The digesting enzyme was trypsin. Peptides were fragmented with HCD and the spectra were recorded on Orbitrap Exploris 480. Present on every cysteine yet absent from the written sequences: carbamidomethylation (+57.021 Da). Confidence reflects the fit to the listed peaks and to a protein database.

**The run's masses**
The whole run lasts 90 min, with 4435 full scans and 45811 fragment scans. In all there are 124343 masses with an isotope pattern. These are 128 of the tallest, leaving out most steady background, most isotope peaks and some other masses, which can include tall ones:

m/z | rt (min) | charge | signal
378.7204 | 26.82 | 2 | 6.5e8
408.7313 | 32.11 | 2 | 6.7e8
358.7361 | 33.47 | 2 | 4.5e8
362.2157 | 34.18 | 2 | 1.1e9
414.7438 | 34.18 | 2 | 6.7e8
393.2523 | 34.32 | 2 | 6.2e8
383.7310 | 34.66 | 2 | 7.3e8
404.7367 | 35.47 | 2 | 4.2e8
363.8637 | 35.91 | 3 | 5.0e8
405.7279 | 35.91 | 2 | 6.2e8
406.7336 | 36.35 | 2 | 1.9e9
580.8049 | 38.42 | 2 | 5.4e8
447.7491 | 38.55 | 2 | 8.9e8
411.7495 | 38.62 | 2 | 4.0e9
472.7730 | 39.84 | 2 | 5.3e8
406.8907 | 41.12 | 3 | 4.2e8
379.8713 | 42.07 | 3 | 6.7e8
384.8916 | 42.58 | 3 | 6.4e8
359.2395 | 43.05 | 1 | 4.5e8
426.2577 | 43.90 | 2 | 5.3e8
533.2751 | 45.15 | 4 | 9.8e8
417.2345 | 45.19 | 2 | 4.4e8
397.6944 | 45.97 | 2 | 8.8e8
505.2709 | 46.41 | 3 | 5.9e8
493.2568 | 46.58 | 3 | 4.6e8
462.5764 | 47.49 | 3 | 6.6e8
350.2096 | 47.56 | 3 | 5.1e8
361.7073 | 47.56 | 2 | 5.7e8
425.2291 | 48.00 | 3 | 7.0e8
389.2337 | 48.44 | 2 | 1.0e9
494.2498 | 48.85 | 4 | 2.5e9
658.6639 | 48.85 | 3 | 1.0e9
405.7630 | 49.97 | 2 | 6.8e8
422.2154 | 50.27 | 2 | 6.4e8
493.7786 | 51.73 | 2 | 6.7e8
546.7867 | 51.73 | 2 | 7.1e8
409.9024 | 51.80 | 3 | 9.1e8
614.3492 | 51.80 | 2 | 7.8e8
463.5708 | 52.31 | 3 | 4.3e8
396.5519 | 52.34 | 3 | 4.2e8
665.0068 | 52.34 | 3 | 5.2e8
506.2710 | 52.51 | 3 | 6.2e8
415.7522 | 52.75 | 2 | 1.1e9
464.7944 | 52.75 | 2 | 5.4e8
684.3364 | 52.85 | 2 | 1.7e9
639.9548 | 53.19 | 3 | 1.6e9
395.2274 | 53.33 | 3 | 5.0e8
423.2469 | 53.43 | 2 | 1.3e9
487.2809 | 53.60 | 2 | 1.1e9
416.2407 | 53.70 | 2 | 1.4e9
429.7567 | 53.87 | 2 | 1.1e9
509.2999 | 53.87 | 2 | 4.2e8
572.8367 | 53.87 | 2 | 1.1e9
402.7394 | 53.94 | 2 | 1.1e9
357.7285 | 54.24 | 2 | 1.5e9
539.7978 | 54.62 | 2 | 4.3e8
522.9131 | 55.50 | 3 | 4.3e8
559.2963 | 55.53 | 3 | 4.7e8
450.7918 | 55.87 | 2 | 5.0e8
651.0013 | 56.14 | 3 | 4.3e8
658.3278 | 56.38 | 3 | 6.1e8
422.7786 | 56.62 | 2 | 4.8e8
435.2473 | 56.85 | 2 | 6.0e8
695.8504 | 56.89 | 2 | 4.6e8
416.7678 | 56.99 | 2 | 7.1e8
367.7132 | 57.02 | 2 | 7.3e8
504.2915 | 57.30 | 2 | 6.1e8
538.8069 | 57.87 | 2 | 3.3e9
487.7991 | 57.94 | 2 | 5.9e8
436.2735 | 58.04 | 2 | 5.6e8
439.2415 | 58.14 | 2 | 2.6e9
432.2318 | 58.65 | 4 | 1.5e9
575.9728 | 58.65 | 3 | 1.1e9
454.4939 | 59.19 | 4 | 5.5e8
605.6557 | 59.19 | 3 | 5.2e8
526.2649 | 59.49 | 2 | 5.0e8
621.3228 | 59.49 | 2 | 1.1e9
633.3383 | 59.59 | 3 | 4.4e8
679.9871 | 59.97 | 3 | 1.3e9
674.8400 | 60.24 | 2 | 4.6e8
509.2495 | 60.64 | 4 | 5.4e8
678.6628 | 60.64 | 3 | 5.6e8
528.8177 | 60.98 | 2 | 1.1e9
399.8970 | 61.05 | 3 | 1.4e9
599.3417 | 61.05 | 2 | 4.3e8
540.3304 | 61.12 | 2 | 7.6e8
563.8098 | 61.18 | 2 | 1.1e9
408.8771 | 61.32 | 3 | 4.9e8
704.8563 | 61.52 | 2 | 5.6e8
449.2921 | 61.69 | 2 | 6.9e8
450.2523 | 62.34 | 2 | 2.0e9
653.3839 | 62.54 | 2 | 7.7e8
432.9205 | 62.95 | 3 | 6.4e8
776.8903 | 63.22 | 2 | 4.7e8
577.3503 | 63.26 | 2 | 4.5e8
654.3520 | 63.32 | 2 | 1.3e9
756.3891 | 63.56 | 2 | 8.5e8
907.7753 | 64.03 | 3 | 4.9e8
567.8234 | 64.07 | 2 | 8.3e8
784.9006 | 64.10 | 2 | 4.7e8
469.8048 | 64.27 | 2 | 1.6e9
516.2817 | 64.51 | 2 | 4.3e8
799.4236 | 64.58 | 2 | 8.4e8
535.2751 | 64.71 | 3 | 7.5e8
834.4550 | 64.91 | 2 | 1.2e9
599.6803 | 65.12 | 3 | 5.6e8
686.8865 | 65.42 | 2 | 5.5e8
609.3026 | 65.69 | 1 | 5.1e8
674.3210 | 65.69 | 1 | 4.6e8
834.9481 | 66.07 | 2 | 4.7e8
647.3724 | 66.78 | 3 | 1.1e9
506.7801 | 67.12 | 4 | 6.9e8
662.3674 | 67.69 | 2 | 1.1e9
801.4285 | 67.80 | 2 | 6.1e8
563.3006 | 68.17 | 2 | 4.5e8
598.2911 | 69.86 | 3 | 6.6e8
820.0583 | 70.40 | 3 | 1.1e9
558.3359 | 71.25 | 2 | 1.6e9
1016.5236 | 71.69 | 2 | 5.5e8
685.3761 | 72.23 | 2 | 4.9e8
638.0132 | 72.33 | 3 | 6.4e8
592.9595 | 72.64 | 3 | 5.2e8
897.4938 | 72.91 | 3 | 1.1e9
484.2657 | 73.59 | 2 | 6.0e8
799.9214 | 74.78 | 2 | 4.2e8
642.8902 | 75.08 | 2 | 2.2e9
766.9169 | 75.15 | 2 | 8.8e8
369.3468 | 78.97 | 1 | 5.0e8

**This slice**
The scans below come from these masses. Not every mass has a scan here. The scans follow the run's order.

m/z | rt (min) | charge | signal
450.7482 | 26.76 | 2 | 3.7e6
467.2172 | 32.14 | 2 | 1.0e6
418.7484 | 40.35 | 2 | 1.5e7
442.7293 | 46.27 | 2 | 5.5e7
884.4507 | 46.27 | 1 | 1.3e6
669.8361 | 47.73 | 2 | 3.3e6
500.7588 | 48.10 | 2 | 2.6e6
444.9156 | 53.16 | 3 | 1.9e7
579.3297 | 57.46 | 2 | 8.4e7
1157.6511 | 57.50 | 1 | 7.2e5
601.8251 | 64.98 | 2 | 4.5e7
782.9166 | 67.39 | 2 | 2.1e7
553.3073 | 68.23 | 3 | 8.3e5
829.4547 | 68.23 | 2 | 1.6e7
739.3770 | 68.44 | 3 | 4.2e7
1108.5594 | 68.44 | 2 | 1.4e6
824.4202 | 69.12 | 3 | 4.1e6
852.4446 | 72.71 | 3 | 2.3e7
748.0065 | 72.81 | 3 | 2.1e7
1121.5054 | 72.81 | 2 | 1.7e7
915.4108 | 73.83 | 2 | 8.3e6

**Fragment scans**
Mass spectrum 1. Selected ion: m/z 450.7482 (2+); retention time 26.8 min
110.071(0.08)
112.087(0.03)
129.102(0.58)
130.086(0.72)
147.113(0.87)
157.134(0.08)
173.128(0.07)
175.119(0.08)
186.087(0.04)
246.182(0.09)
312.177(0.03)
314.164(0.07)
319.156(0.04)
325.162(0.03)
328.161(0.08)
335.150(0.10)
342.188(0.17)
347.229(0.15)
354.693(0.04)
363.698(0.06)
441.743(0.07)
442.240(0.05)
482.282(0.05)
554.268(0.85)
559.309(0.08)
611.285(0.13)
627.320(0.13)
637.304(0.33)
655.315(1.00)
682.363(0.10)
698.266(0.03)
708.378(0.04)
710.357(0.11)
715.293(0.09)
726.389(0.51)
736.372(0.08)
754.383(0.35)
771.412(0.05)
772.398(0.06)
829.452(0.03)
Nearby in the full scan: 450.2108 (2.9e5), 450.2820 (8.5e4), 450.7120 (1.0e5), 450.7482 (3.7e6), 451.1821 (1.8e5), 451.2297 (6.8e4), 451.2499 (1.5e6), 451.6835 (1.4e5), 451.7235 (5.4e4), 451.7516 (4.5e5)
Matched peaks: 147.113 y1+, 246.182 y2+, 347.229 y3+, 559.309 y5+, 829.452 y7+, 186.087 b2+, 342.188 b3+, 554.268 b5+, 655.315 b6+, 328.161 b6++, 754.383 b7+, 129.102 y1-H2O+, 130.086 y1-NH3+, 325.162 b3-NH3+, 637.304 b6-H2O+, 319.156 b6-H2O++, 736.372 b7-H2O+, 627.320 a6+, 726.389 a7+, 441.743 parent-H2O++, 442.240 parent-NH3++, 112.087 imm R-NH3
Top candidate: ANRPDTVK (99%)

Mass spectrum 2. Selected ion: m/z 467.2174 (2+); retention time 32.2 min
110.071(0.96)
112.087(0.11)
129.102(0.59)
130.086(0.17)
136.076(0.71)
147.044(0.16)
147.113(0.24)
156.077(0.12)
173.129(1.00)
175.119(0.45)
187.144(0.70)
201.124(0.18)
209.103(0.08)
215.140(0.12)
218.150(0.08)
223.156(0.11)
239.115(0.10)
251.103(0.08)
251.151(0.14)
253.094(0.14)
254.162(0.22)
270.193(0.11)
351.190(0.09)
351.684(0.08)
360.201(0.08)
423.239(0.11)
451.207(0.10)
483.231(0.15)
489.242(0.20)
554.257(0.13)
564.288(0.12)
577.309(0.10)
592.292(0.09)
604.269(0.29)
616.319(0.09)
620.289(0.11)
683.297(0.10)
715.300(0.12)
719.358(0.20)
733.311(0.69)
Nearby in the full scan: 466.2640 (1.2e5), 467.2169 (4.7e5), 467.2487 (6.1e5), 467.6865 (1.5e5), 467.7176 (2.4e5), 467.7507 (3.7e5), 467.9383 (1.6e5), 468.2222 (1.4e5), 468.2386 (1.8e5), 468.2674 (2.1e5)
Matched peaks: 175.119 y1+, 360.201 y3+, 489.242 y4+, 604.269 y5+, 733.311 y6+, 201.124 b2+, 715.300 y6-H2O+, 173.129 a2+, 112.087 imm R-NH3
Top candidate: SLEDENAR (99%)

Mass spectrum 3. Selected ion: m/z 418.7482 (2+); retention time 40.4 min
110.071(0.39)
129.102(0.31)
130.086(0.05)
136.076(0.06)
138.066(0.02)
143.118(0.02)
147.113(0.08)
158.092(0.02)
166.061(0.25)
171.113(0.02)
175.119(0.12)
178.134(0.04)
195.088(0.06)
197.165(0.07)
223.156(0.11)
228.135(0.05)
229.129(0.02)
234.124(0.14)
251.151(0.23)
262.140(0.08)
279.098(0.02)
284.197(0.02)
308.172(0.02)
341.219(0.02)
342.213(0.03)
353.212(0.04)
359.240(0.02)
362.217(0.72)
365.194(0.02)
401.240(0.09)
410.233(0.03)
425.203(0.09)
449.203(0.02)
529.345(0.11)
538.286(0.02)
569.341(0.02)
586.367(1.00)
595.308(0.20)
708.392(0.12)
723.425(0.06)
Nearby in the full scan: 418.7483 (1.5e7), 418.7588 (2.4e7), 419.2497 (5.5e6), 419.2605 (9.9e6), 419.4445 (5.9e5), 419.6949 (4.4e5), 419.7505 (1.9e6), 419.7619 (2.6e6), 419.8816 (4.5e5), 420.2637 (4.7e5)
Matched peaks: 147.113 y1+, 262.140 y2+, 425.203 y3+, 538.286 y4+, 595.308 y5+, 708.392 y6+, 129.102 y1-H2O+, 130.086 y1-NH3+, 410.233 parent-NH3++, 136.076 imm Y
Top candidate: KIGLYDK (99%)
Probably mixed in: IHGGILAR (2+), giving 175.119 y1+, 251.151 b2+, 308.172 b3+, 359.240 y3+, 365.194 b4+, 529.345 y5+, 586.367 y6+, 723.425 y7+

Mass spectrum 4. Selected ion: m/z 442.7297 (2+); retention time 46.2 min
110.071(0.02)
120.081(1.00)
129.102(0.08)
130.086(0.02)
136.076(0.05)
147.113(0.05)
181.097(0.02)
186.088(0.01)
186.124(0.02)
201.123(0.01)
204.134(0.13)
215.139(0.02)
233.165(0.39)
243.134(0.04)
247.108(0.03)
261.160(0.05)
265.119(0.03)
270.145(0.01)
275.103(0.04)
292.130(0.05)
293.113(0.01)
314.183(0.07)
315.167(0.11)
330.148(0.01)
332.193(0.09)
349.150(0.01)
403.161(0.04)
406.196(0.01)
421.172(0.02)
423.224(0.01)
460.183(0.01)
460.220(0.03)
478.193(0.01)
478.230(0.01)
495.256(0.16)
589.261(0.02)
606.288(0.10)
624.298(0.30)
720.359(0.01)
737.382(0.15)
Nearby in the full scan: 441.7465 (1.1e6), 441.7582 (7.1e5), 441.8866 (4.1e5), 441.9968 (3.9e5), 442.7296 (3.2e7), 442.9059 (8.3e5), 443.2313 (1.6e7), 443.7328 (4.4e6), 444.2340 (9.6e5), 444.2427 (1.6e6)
Matched peaks: 147.113 y1+, 204.134 y2+, 332.193 y3+, 495.256 y4+, 624.298 y5+, 737.382 y6+, 261.160 b2+, 129.102 y1-H2O+, 130.086 y1-NH3+, 186.124 y2-H2O+, 314.183 y3-H2O+, 315.167 y3-NH3+, 478.230 y4-NH3+, 606.288 y5-H2O+, 720.359 y6-NH3+, 233.165 a2+, 186.088 internal QG, 215.139 internal LE-CO, 243.134 internal LE, 265.119 internal EY-CO, 275.103 internal EY-H2O, 292.130 internal YQ, 293.113 internal EY, 349.150 internal YQG, 403.161 internal EYQ-H2O, 406.196 internal LEY, 421.172 internal EYQ, 478.193 internal EYQG, 120.081 imm F, 136.076 imm Y
Top candidate: FLEYQGK (99%)

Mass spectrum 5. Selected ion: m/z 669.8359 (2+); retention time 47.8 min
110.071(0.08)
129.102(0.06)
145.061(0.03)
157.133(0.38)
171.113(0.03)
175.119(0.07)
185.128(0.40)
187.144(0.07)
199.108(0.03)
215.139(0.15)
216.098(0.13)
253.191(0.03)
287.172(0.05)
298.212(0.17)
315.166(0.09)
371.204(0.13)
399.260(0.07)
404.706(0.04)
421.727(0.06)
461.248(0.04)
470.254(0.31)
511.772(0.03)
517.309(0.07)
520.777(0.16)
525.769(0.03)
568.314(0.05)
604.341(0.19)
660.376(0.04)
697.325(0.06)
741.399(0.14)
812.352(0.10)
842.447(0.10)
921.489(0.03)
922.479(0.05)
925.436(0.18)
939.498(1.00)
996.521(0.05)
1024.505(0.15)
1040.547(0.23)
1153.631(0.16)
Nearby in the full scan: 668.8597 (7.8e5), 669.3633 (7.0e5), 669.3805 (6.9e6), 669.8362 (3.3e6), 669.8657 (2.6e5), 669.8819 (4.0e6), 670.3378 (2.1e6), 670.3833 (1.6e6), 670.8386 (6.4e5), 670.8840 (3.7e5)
Matched peaks: 175.119 y1+, 697.325 y6+, 812.352 y7+, 925.436 y8+, 1024.505 y9+, 145.061 b2+, 216.098 b3+, 315.166 b4+, 287.172 a4+
Top candidate: SGAVVIDNSSAYR (99%)

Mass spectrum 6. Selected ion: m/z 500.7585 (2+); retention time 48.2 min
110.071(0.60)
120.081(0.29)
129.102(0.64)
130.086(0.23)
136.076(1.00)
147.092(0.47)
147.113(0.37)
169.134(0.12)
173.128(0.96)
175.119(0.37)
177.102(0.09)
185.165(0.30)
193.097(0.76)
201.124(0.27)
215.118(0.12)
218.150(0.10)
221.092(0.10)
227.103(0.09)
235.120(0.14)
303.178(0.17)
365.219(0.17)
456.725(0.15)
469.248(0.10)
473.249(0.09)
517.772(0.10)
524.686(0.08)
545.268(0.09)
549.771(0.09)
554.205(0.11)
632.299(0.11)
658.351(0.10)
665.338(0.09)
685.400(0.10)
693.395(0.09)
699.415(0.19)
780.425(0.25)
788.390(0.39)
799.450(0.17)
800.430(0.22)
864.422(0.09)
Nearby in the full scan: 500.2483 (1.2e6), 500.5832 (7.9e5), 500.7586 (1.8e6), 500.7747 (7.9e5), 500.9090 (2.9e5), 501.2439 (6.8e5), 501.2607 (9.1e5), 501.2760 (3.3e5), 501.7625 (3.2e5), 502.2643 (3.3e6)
Matched peaks: 147.113 y1+, 218.150 y2+, 365.219 y3+, 693.395 y7+, 780.425 y8+, 221.092 b2+, 129.102 y1-H2O+, 130.086 y1-NH3+, 201.124 y2-NH3+, 193.097 a2+, 120.081 imm F, 136.076 imm Y
Top candidate: GYSGTAVFAK (99%)

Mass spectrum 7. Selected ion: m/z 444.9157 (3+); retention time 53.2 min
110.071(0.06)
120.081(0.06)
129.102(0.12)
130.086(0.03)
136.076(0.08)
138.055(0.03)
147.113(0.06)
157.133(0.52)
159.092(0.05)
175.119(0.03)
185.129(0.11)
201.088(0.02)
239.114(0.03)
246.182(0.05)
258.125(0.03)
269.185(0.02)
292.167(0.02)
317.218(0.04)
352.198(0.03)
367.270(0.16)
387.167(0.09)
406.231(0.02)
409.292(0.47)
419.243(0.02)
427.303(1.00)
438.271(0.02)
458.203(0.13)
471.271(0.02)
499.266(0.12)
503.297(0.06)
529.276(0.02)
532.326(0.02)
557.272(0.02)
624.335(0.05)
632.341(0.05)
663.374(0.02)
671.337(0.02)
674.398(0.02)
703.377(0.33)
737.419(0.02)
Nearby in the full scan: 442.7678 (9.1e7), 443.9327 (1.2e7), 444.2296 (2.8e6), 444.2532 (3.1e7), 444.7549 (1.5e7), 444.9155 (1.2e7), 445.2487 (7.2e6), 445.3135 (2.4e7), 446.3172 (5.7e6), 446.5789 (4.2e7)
Matched peaks: 147.113 y1+, 438.271 y3+, 624.335 y5+, 737.419 y6+, 239.114 b2+, 352.198 b3+, 499.266 b4+, 129.102 y1-H2O+, 130.086 y1-NH3+, 471.271 a4+, 110.071 imm H, 120.081 imm F, 136.076 imm Y
Top candidate: HTLFPLADYKK (90%)

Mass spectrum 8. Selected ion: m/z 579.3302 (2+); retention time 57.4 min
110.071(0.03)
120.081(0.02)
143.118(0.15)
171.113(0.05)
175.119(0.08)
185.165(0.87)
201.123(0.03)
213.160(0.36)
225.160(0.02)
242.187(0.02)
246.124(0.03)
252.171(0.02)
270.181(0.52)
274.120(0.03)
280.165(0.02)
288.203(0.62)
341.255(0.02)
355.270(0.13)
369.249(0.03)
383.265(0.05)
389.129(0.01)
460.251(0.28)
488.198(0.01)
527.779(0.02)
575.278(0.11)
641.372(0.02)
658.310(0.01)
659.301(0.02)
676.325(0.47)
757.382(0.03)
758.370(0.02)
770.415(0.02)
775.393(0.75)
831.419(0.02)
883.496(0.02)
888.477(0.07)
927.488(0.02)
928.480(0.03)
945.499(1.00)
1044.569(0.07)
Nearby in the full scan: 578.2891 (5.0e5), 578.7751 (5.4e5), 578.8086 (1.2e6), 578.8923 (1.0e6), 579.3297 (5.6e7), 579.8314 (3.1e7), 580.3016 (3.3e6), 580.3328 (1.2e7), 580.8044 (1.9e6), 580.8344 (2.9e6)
Matched peaks: 175.119 y1+, 288.203 y2+, 460.251 y4+, 575.278 y5+, 676.325 y6+, 775.393 y7+, 888.477 y8+, 945.499 y9+, 1044.569 y10+, 213.160 b2+, 270.181 b3+, 383.265 b4+, 658.310 y6-H2O+, 659.301 y6-NH3+, 757.382 y7-H2O+, 758.370 y7-NH3+, 927.488 y9-H2O+, 928.480 y9-NH3+, 252.171 b3-H2O+, 185.165 a2+, 242.187 a3+, 355.270 a4+, 143.118 internal GI-CO, 171.113 internal GI, 201.123 internal VT, 369.249 internal VGIV, 389.129 internal TDGD
Top candidate: LVGIVTDGDLR (99%)

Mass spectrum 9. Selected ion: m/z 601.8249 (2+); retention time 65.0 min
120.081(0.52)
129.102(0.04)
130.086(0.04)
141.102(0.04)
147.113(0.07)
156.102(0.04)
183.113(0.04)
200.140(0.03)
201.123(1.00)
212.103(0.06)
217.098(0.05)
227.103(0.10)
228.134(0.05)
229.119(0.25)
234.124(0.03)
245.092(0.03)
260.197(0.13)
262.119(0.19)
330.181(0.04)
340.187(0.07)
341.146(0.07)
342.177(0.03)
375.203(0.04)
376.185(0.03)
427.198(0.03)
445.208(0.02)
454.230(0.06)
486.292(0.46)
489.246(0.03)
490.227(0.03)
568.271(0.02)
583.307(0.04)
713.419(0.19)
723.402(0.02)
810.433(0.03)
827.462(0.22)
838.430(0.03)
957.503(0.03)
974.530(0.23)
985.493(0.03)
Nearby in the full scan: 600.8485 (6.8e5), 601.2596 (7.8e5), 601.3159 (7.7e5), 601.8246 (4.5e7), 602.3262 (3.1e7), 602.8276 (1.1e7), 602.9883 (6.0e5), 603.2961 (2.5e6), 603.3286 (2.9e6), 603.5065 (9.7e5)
Matched peaks: 147.113 y1+, 260.197 y2+, 486.292 y4+, 713.419 y6+, 827.462 y7+, 974.530 y8+, 229.119 b2+, 376.185 b3+, 490.227 b4+, 129.102 y1-H2O+, 130.086 y1-NH3+, 583.307 y5-NH3+, 810.433 y7-NH3+, 957.503 y8-NH3+, 201.123 a2+, 200.140 internal NI-CO, 212.103 internal NP, 227.103 internal PE, 228.134 internal NI, 234.124 internal FN-CO, 262.119 internal FN, 340.187 internal PEI, 341.146 internal NPE, 342.177 internal NIN, 375.203 internal IFN, 454.230 internal INPE, 489.246 internal FNIN, 120.081 imm F
Top candidate: DIFNINPEIK (99%)

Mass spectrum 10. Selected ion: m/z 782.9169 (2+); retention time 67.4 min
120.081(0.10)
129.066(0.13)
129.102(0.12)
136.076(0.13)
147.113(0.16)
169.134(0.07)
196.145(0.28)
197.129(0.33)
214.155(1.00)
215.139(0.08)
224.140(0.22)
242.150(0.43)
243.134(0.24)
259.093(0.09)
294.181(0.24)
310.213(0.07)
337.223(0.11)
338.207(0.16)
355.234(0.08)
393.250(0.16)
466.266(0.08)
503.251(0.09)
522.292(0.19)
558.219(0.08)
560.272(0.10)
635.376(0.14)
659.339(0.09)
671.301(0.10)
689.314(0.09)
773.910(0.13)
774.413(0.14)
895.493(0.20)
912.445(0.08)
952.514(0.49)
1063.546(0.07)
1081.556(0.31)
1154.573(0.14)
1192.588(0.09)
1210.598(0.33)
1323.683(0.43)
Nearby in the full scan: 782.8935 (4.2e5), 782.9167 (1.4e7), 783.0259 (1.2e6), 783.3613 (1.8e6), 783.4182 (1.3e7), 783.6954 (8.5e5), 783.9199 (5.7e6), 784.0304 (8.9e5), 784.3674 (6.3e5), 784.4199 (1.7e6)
Matched peaks: 147.113 y1+, 294.181 y2+, 393.250 y3+, 522.292 y4+, 635.376 y5+, 895.493 y7+, 952.514 y8+, 1081.556 y9+, 1210.598 y10+, 1323.683 y11+, 242.150 b2+, 355.234 b3+, 129.102 y1-H2O+, 1063.546 y9-H2O+, 1192.588 y10-H2O+, 224.140 b2-H2O+, 337.223 b3-H2O+, 338.207 b3-NH3+, 466.266 b4-H2O+, 912.445 b8-H2O+, 1154.573 b10-H2O+, 214.155 a2+, 773.910 parent-H2O++, 215.139 internal IE-CO, 243.134 internal IE, 259.093 internal EE, 503.251 internal PYLE, 120.081 imm F, 136.076 imm Y, 774.413 parent-H2O++ isotope
Top candidate: QIIEEGPYLEVFK (99%)

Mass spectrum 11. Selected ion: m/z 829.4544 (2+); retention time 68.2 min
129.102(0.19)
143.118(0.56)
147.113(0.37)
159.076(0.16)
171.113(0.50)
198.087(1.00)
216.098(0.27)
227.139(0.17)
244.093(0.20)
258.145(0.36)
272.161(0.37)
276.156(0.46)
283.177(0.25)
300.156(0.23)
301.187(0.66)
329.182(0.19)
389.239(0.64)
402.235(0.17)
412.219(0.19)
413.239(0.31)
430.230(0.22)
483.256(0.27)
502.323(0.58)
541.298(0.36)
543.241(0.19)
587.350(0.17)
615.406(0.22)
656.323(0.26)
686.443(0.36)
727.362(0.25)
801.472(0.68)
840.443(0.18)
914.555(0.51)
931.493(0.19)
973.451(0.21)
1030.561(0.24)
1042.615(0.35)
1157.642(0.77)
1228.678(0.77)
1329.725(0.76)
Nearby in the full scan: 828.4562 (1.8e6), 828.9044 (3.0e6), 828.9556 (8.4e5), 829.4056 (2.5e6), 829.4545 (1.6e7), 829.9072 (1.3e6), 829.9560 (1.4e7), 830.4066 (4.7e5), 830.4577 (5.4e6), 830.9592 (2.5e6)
Matched peaks: 147.113 y1+, 276.156 y2+, 389.239 y3+, 502.323 y4+, 615.406 y5+, 686.443 y6+, 801.472 y7+, 914.555 y8+, 1042.615 y9+, 1157.642 y10+, 1228.678 y11+, 1329.725 y12+, 159.076 b2+, 216.098 b3+, 329.182 b4+, 430.230 b5+, 129.102 y1-H2O+, 258.145 y2-H2O+, 198.087 b3-H2O+, 412.219 b5-H2O+, 483.256 b6-H2O+, 301.187 a4+, 402.235 a5+, 143.118 internal GL-CO, 171.113 internal GL, 244.093 internal DQ, 272.161 internal TGL, 300.156 internal IDA, 413.239 internal IDAL
Top candidate: GTGLTADQIDALIIEK (99%)

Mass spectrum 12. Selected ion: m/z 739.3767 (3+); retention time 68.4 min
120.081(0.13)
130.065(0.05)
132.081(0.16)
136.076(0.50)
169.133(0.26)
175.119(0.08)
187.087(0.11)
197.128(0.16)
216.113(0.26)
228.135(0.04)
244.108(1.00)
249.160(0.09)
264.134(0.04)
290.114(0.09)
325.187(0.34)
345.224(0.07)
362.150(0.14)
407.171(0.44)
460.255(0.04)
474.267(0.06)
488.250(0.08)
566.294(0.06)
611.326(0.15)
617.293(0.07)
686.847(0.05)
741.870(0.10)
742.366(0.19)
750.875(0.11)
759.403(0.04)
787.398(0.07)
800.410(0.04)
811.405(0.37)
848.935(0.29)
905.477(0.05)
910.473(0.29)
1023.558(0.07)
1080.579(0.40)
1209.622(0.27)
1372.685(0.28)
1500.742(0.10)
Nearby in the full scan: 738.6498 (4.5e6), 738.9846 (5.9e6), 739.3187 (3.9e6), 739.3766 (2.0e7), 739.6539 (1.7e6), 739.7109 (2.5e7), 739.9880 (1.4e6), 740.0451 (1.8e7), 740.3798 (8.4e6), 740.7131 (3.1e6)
Matched peaks: 175.119 y1+, 345.224 y3+, 474.267 y4+, 611.326 y5+, 811.405 y7+, 910.473 y8+, 1023.558 y9+, 1080.579 y10+, 1209.622 y11+, 1372.685 y12+, 686.847 y12++, 1500.742 y13+, 750.875 y13++, 800.410 y14++, 848.935 y15++, 905.477 y16++, 244.108 b2+, 407.171 b3+, 741.870 y13-H2O++, 742.366 y13-NH3++, 216.113 a2+, 169.133 internal PV-CO, 197.128 internal PV, 228.135 internal VQ, 325.187 internal PVQ, 488.250 internal PVQY, 617.293 internal PVQYE, 136.076 imm Y
Top candidate: GWYLPVQYEGLVAEHEAVR (99%)

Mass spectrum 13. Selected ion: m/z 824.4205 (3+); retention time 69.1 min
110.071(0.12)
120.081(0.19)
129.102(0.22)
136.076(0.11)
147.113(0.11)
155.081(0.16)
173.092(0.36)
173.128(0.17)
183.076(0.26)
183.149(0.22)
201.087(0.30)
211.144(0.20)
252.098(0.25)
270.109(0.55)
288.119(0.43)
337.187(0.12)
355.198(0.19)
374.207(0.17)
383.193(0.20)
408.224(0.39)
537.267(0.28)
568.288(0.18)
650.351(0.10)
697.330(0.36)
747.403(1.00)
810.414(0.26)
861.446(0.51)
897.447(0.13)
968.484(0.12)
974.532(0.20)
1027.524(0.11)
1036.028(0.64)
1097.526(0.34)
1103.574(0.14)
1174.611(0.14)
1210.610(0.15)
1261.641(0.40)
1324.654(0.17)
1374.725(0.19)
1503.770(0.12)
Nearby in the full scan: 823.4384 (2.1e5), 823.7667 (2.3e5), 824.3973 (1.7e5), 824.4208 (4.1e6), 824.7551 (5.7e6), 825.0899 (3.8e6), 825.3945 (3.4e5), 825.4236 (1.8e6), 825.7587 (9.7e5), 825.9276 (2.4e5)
Matched peaks: 147.113 y1+, 408.224 y4+, 537.267 y5+, 650.351 y6+, 747.403 y7+, 374.207 y7++, 861.446 y8+, 974.532 y9+, 1103.574 y10+, 1174.611 y11+, 1261.641 y12+, 1374.725 y13+, 1503.770 y14+, 1036.028 y19++, 201.087 b2+, 288.119 b3+, 968.484 b9+, 1097.526 b10+, 1210.610 b11+, 129.102 y1-H2O+, 1027.524 y19-NH3++, 183.076 b2-H2O+, 270.109 b3-H2O+, 383.193 b4-H2O+, 173.092 a2+, 183.149 internal LP-CO, 211.144 internal LP, 568.288 internal PLYGH, 697.330 internal PLYGHE, 110.071 imm H, 120.081 imm F, 136.076 imm Y
Top candidate: EASLPLYGHEISAEINPLEGGFK (99%)

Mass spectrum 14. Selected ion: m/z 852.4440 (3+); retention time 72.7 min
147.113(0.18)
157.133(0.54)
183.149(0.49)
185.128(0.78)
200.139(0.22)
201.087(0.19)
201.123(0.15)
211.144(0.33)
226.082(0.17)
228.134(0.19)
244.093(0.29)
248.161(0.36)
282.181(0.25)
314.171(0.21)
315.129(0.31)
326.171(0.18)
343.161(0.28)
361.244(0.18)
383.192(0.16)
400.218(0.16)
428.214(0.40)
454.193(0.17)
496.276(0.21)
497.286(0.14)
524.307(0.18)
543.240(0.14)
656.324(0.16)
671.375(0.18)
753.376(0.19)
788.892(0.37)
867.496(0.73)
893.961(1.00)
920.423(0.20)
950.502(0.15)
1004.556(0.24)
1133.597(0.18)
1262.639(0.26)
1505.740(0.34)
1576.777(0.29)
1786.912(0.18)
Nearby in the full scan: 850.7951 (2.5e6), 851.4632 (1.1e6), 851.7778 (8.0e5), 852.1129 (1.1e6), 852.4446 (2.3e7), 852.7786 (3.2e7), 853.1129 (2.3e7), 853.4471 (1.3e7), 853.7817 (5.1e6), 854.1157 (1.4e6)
Matched peaks: 147.113 y1+, 248.161 y2+, 361.244 y3+, 524.307 y4+, 671.375 y5+, 867.496 y7+, 1004.556 y8+, 1133.597 y9+, 1262.639 y10+, 1505.740 y12+, 753.376 y12++, 1576.777 y13+, 788.892 y13++, 1786.912 y15+, 893.961 y15++, 950.502 y16++, 185.128 b2+, 314.171 b3+, 428.214 b4+, 656.324 b6+, 157.133 a2+, 400.218 a4+, 183.149 internal LP-CO, 200.139 internal NI-CO, 201.087 internal AE, 211.144 internal LP, 226.082 internal EN-H2O, 228.134 internal NI, 244.093 internal EN, 282.181 internal PIA, 315.129 internal AEN, 326.171 internal DLP, 343.161 internal NID
Top candidate: IAENIDLPIAGWEEHPVFYLTK (99%)

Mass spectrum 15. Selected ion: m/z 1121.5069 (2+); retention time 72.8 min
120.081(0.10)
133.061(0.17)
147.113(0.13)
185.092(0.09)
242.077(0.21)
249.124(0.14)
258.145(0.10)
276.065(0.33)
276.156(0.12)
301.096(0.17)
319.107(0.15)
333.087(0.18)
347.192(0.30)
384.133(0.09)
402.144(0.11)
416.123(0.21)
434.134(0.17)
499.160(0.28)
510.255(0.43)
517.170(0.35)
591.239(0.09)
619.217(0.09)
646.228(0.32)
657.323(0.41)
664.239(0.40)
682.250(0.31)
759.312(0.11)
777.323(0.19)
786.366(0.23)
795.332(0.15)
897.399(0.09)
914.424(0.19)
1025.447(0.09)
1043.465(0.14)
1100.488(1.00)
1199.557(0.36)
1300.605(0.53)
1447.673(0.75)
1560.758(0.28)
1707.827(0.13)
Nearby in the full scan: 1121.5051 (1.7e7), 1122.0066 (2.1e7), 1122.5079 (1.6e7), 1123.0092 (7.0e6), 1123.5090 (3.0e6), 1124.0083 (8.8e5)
Matched peaks: 147.113 y1+, 276.156 y2+, 347.192 y3+, 510.255 y4+, 657.323 y5+, 786.366 y6+, 914.424 y7+, 1100.488 y9+, 1300.605 y11+, 1447.673 y12+, 1560.758 y13+, 1707.827 y14+, 276.065 b2+, 333.087 b3+, 434.134 b4+, 682.250 b6+, 795.332 b7+, 258.145 y2-H2O+, 897.399 y7-NH3+, 416.123 b4-H2O+, 517.170 b5-H2O+, 664.239 b6-H2O+, 777.323 b7-H2O+, 1025.447 b9-H2O+, 249.124 internal TF, 301.096 internal CGT-H2O, 319.107 internal CGT, 120.081 imm F
Top candidate: DCGTTFIFTVGEQEFYAEK (99%)

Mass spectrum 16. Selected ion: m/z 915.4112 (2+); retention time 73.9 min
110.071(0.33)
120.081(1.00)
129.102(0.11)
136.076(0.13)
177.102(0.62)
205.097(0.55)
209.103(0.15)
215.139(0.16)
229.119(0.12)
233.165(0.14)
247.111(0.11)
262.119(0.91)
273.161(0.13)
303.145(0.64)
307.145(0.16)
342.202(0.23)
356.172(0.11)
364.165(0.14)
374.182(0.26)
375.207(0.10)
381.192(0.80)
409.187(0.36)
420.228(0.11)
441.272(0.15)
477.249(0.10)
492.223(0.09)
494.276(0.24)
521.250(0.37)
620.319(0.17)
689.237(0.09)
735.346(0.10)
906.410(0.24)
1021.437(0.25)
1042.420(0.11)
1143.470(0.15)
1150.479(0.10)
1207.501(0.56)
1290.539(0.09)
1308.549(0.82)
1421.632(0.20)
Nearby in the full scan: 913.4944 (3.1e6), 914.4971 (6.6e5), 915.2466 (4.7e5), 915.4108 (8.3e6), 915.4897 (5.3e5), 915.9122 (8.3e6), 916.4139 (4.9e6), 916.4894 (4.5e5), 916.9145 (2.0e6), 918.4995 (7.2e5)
Matched peaks: 303.145 y2+, 374.182 y3+, 521.250 y4+, 620.319 y5+, 735.346 y6+, 906.410 y8+, 1021.437 y9+, 1150.479 y10+, 1207.501 y11+, 1308.549 y12+, 1421.632 y13+, 205.097 b2+, 262.119 b3+, 409.187 b4+, 356.172 y3-H2O+, 1290.539 y12-H2O+, 177.102 a2+, 381.192 a4+, 209.103 internal AH, 215.139 internal IT, 110.071 imm H, 120.081 imm F
Top candidate: GFGFITGEDGNDVFAHF (99%)

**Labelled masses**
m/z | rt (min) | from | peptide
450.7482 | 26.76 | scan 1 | ANRPDTVK
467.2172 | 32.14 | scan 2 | SLEDENAR
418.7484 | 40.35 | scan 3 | KIGLYDK
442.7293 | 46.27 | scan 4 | FLEYQGK
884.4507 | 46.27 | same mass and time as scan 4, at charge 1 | FLEYQGK
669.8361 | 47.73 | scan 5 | SGAVVIDNSSAYR
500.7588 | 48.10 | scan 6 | GYSGTAVFAK
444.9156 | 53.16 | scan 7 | HTLFPLADYKK
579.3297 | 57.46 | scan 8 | LVGIVTDGDLR
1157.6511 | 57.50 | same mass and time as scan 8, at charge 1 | LVGIVTDGDLR
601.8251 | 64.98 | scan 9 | DIFNINPEIK
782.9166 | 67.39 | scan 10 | QIIEEGPYLEVFK
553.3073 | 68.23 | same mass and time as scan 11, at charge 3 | GTGLTADQIDALIIEK
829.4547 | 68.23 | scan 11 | GTGLTADQIDALIIEK
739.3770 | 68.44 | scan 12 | GWYLPVQYEGLVAEHEAVR
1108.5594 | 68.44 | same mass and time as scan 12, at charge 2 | GWYLPVQYEGLVAEHEAVR
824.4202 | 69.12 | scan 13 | EASLPLYGHEISAEINPLEGGFK
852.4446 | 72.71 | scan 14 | IAENIDLPIAGWEEHPVFYLTK
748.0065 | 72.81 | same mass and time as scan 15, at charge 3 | DCGTTFIFTVGEQEFYAEK
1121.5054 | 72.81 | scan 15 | DCGTTFIFTVGEQEFYAEK
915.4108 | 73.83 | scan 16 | GFGFITGEDGNDVFAHF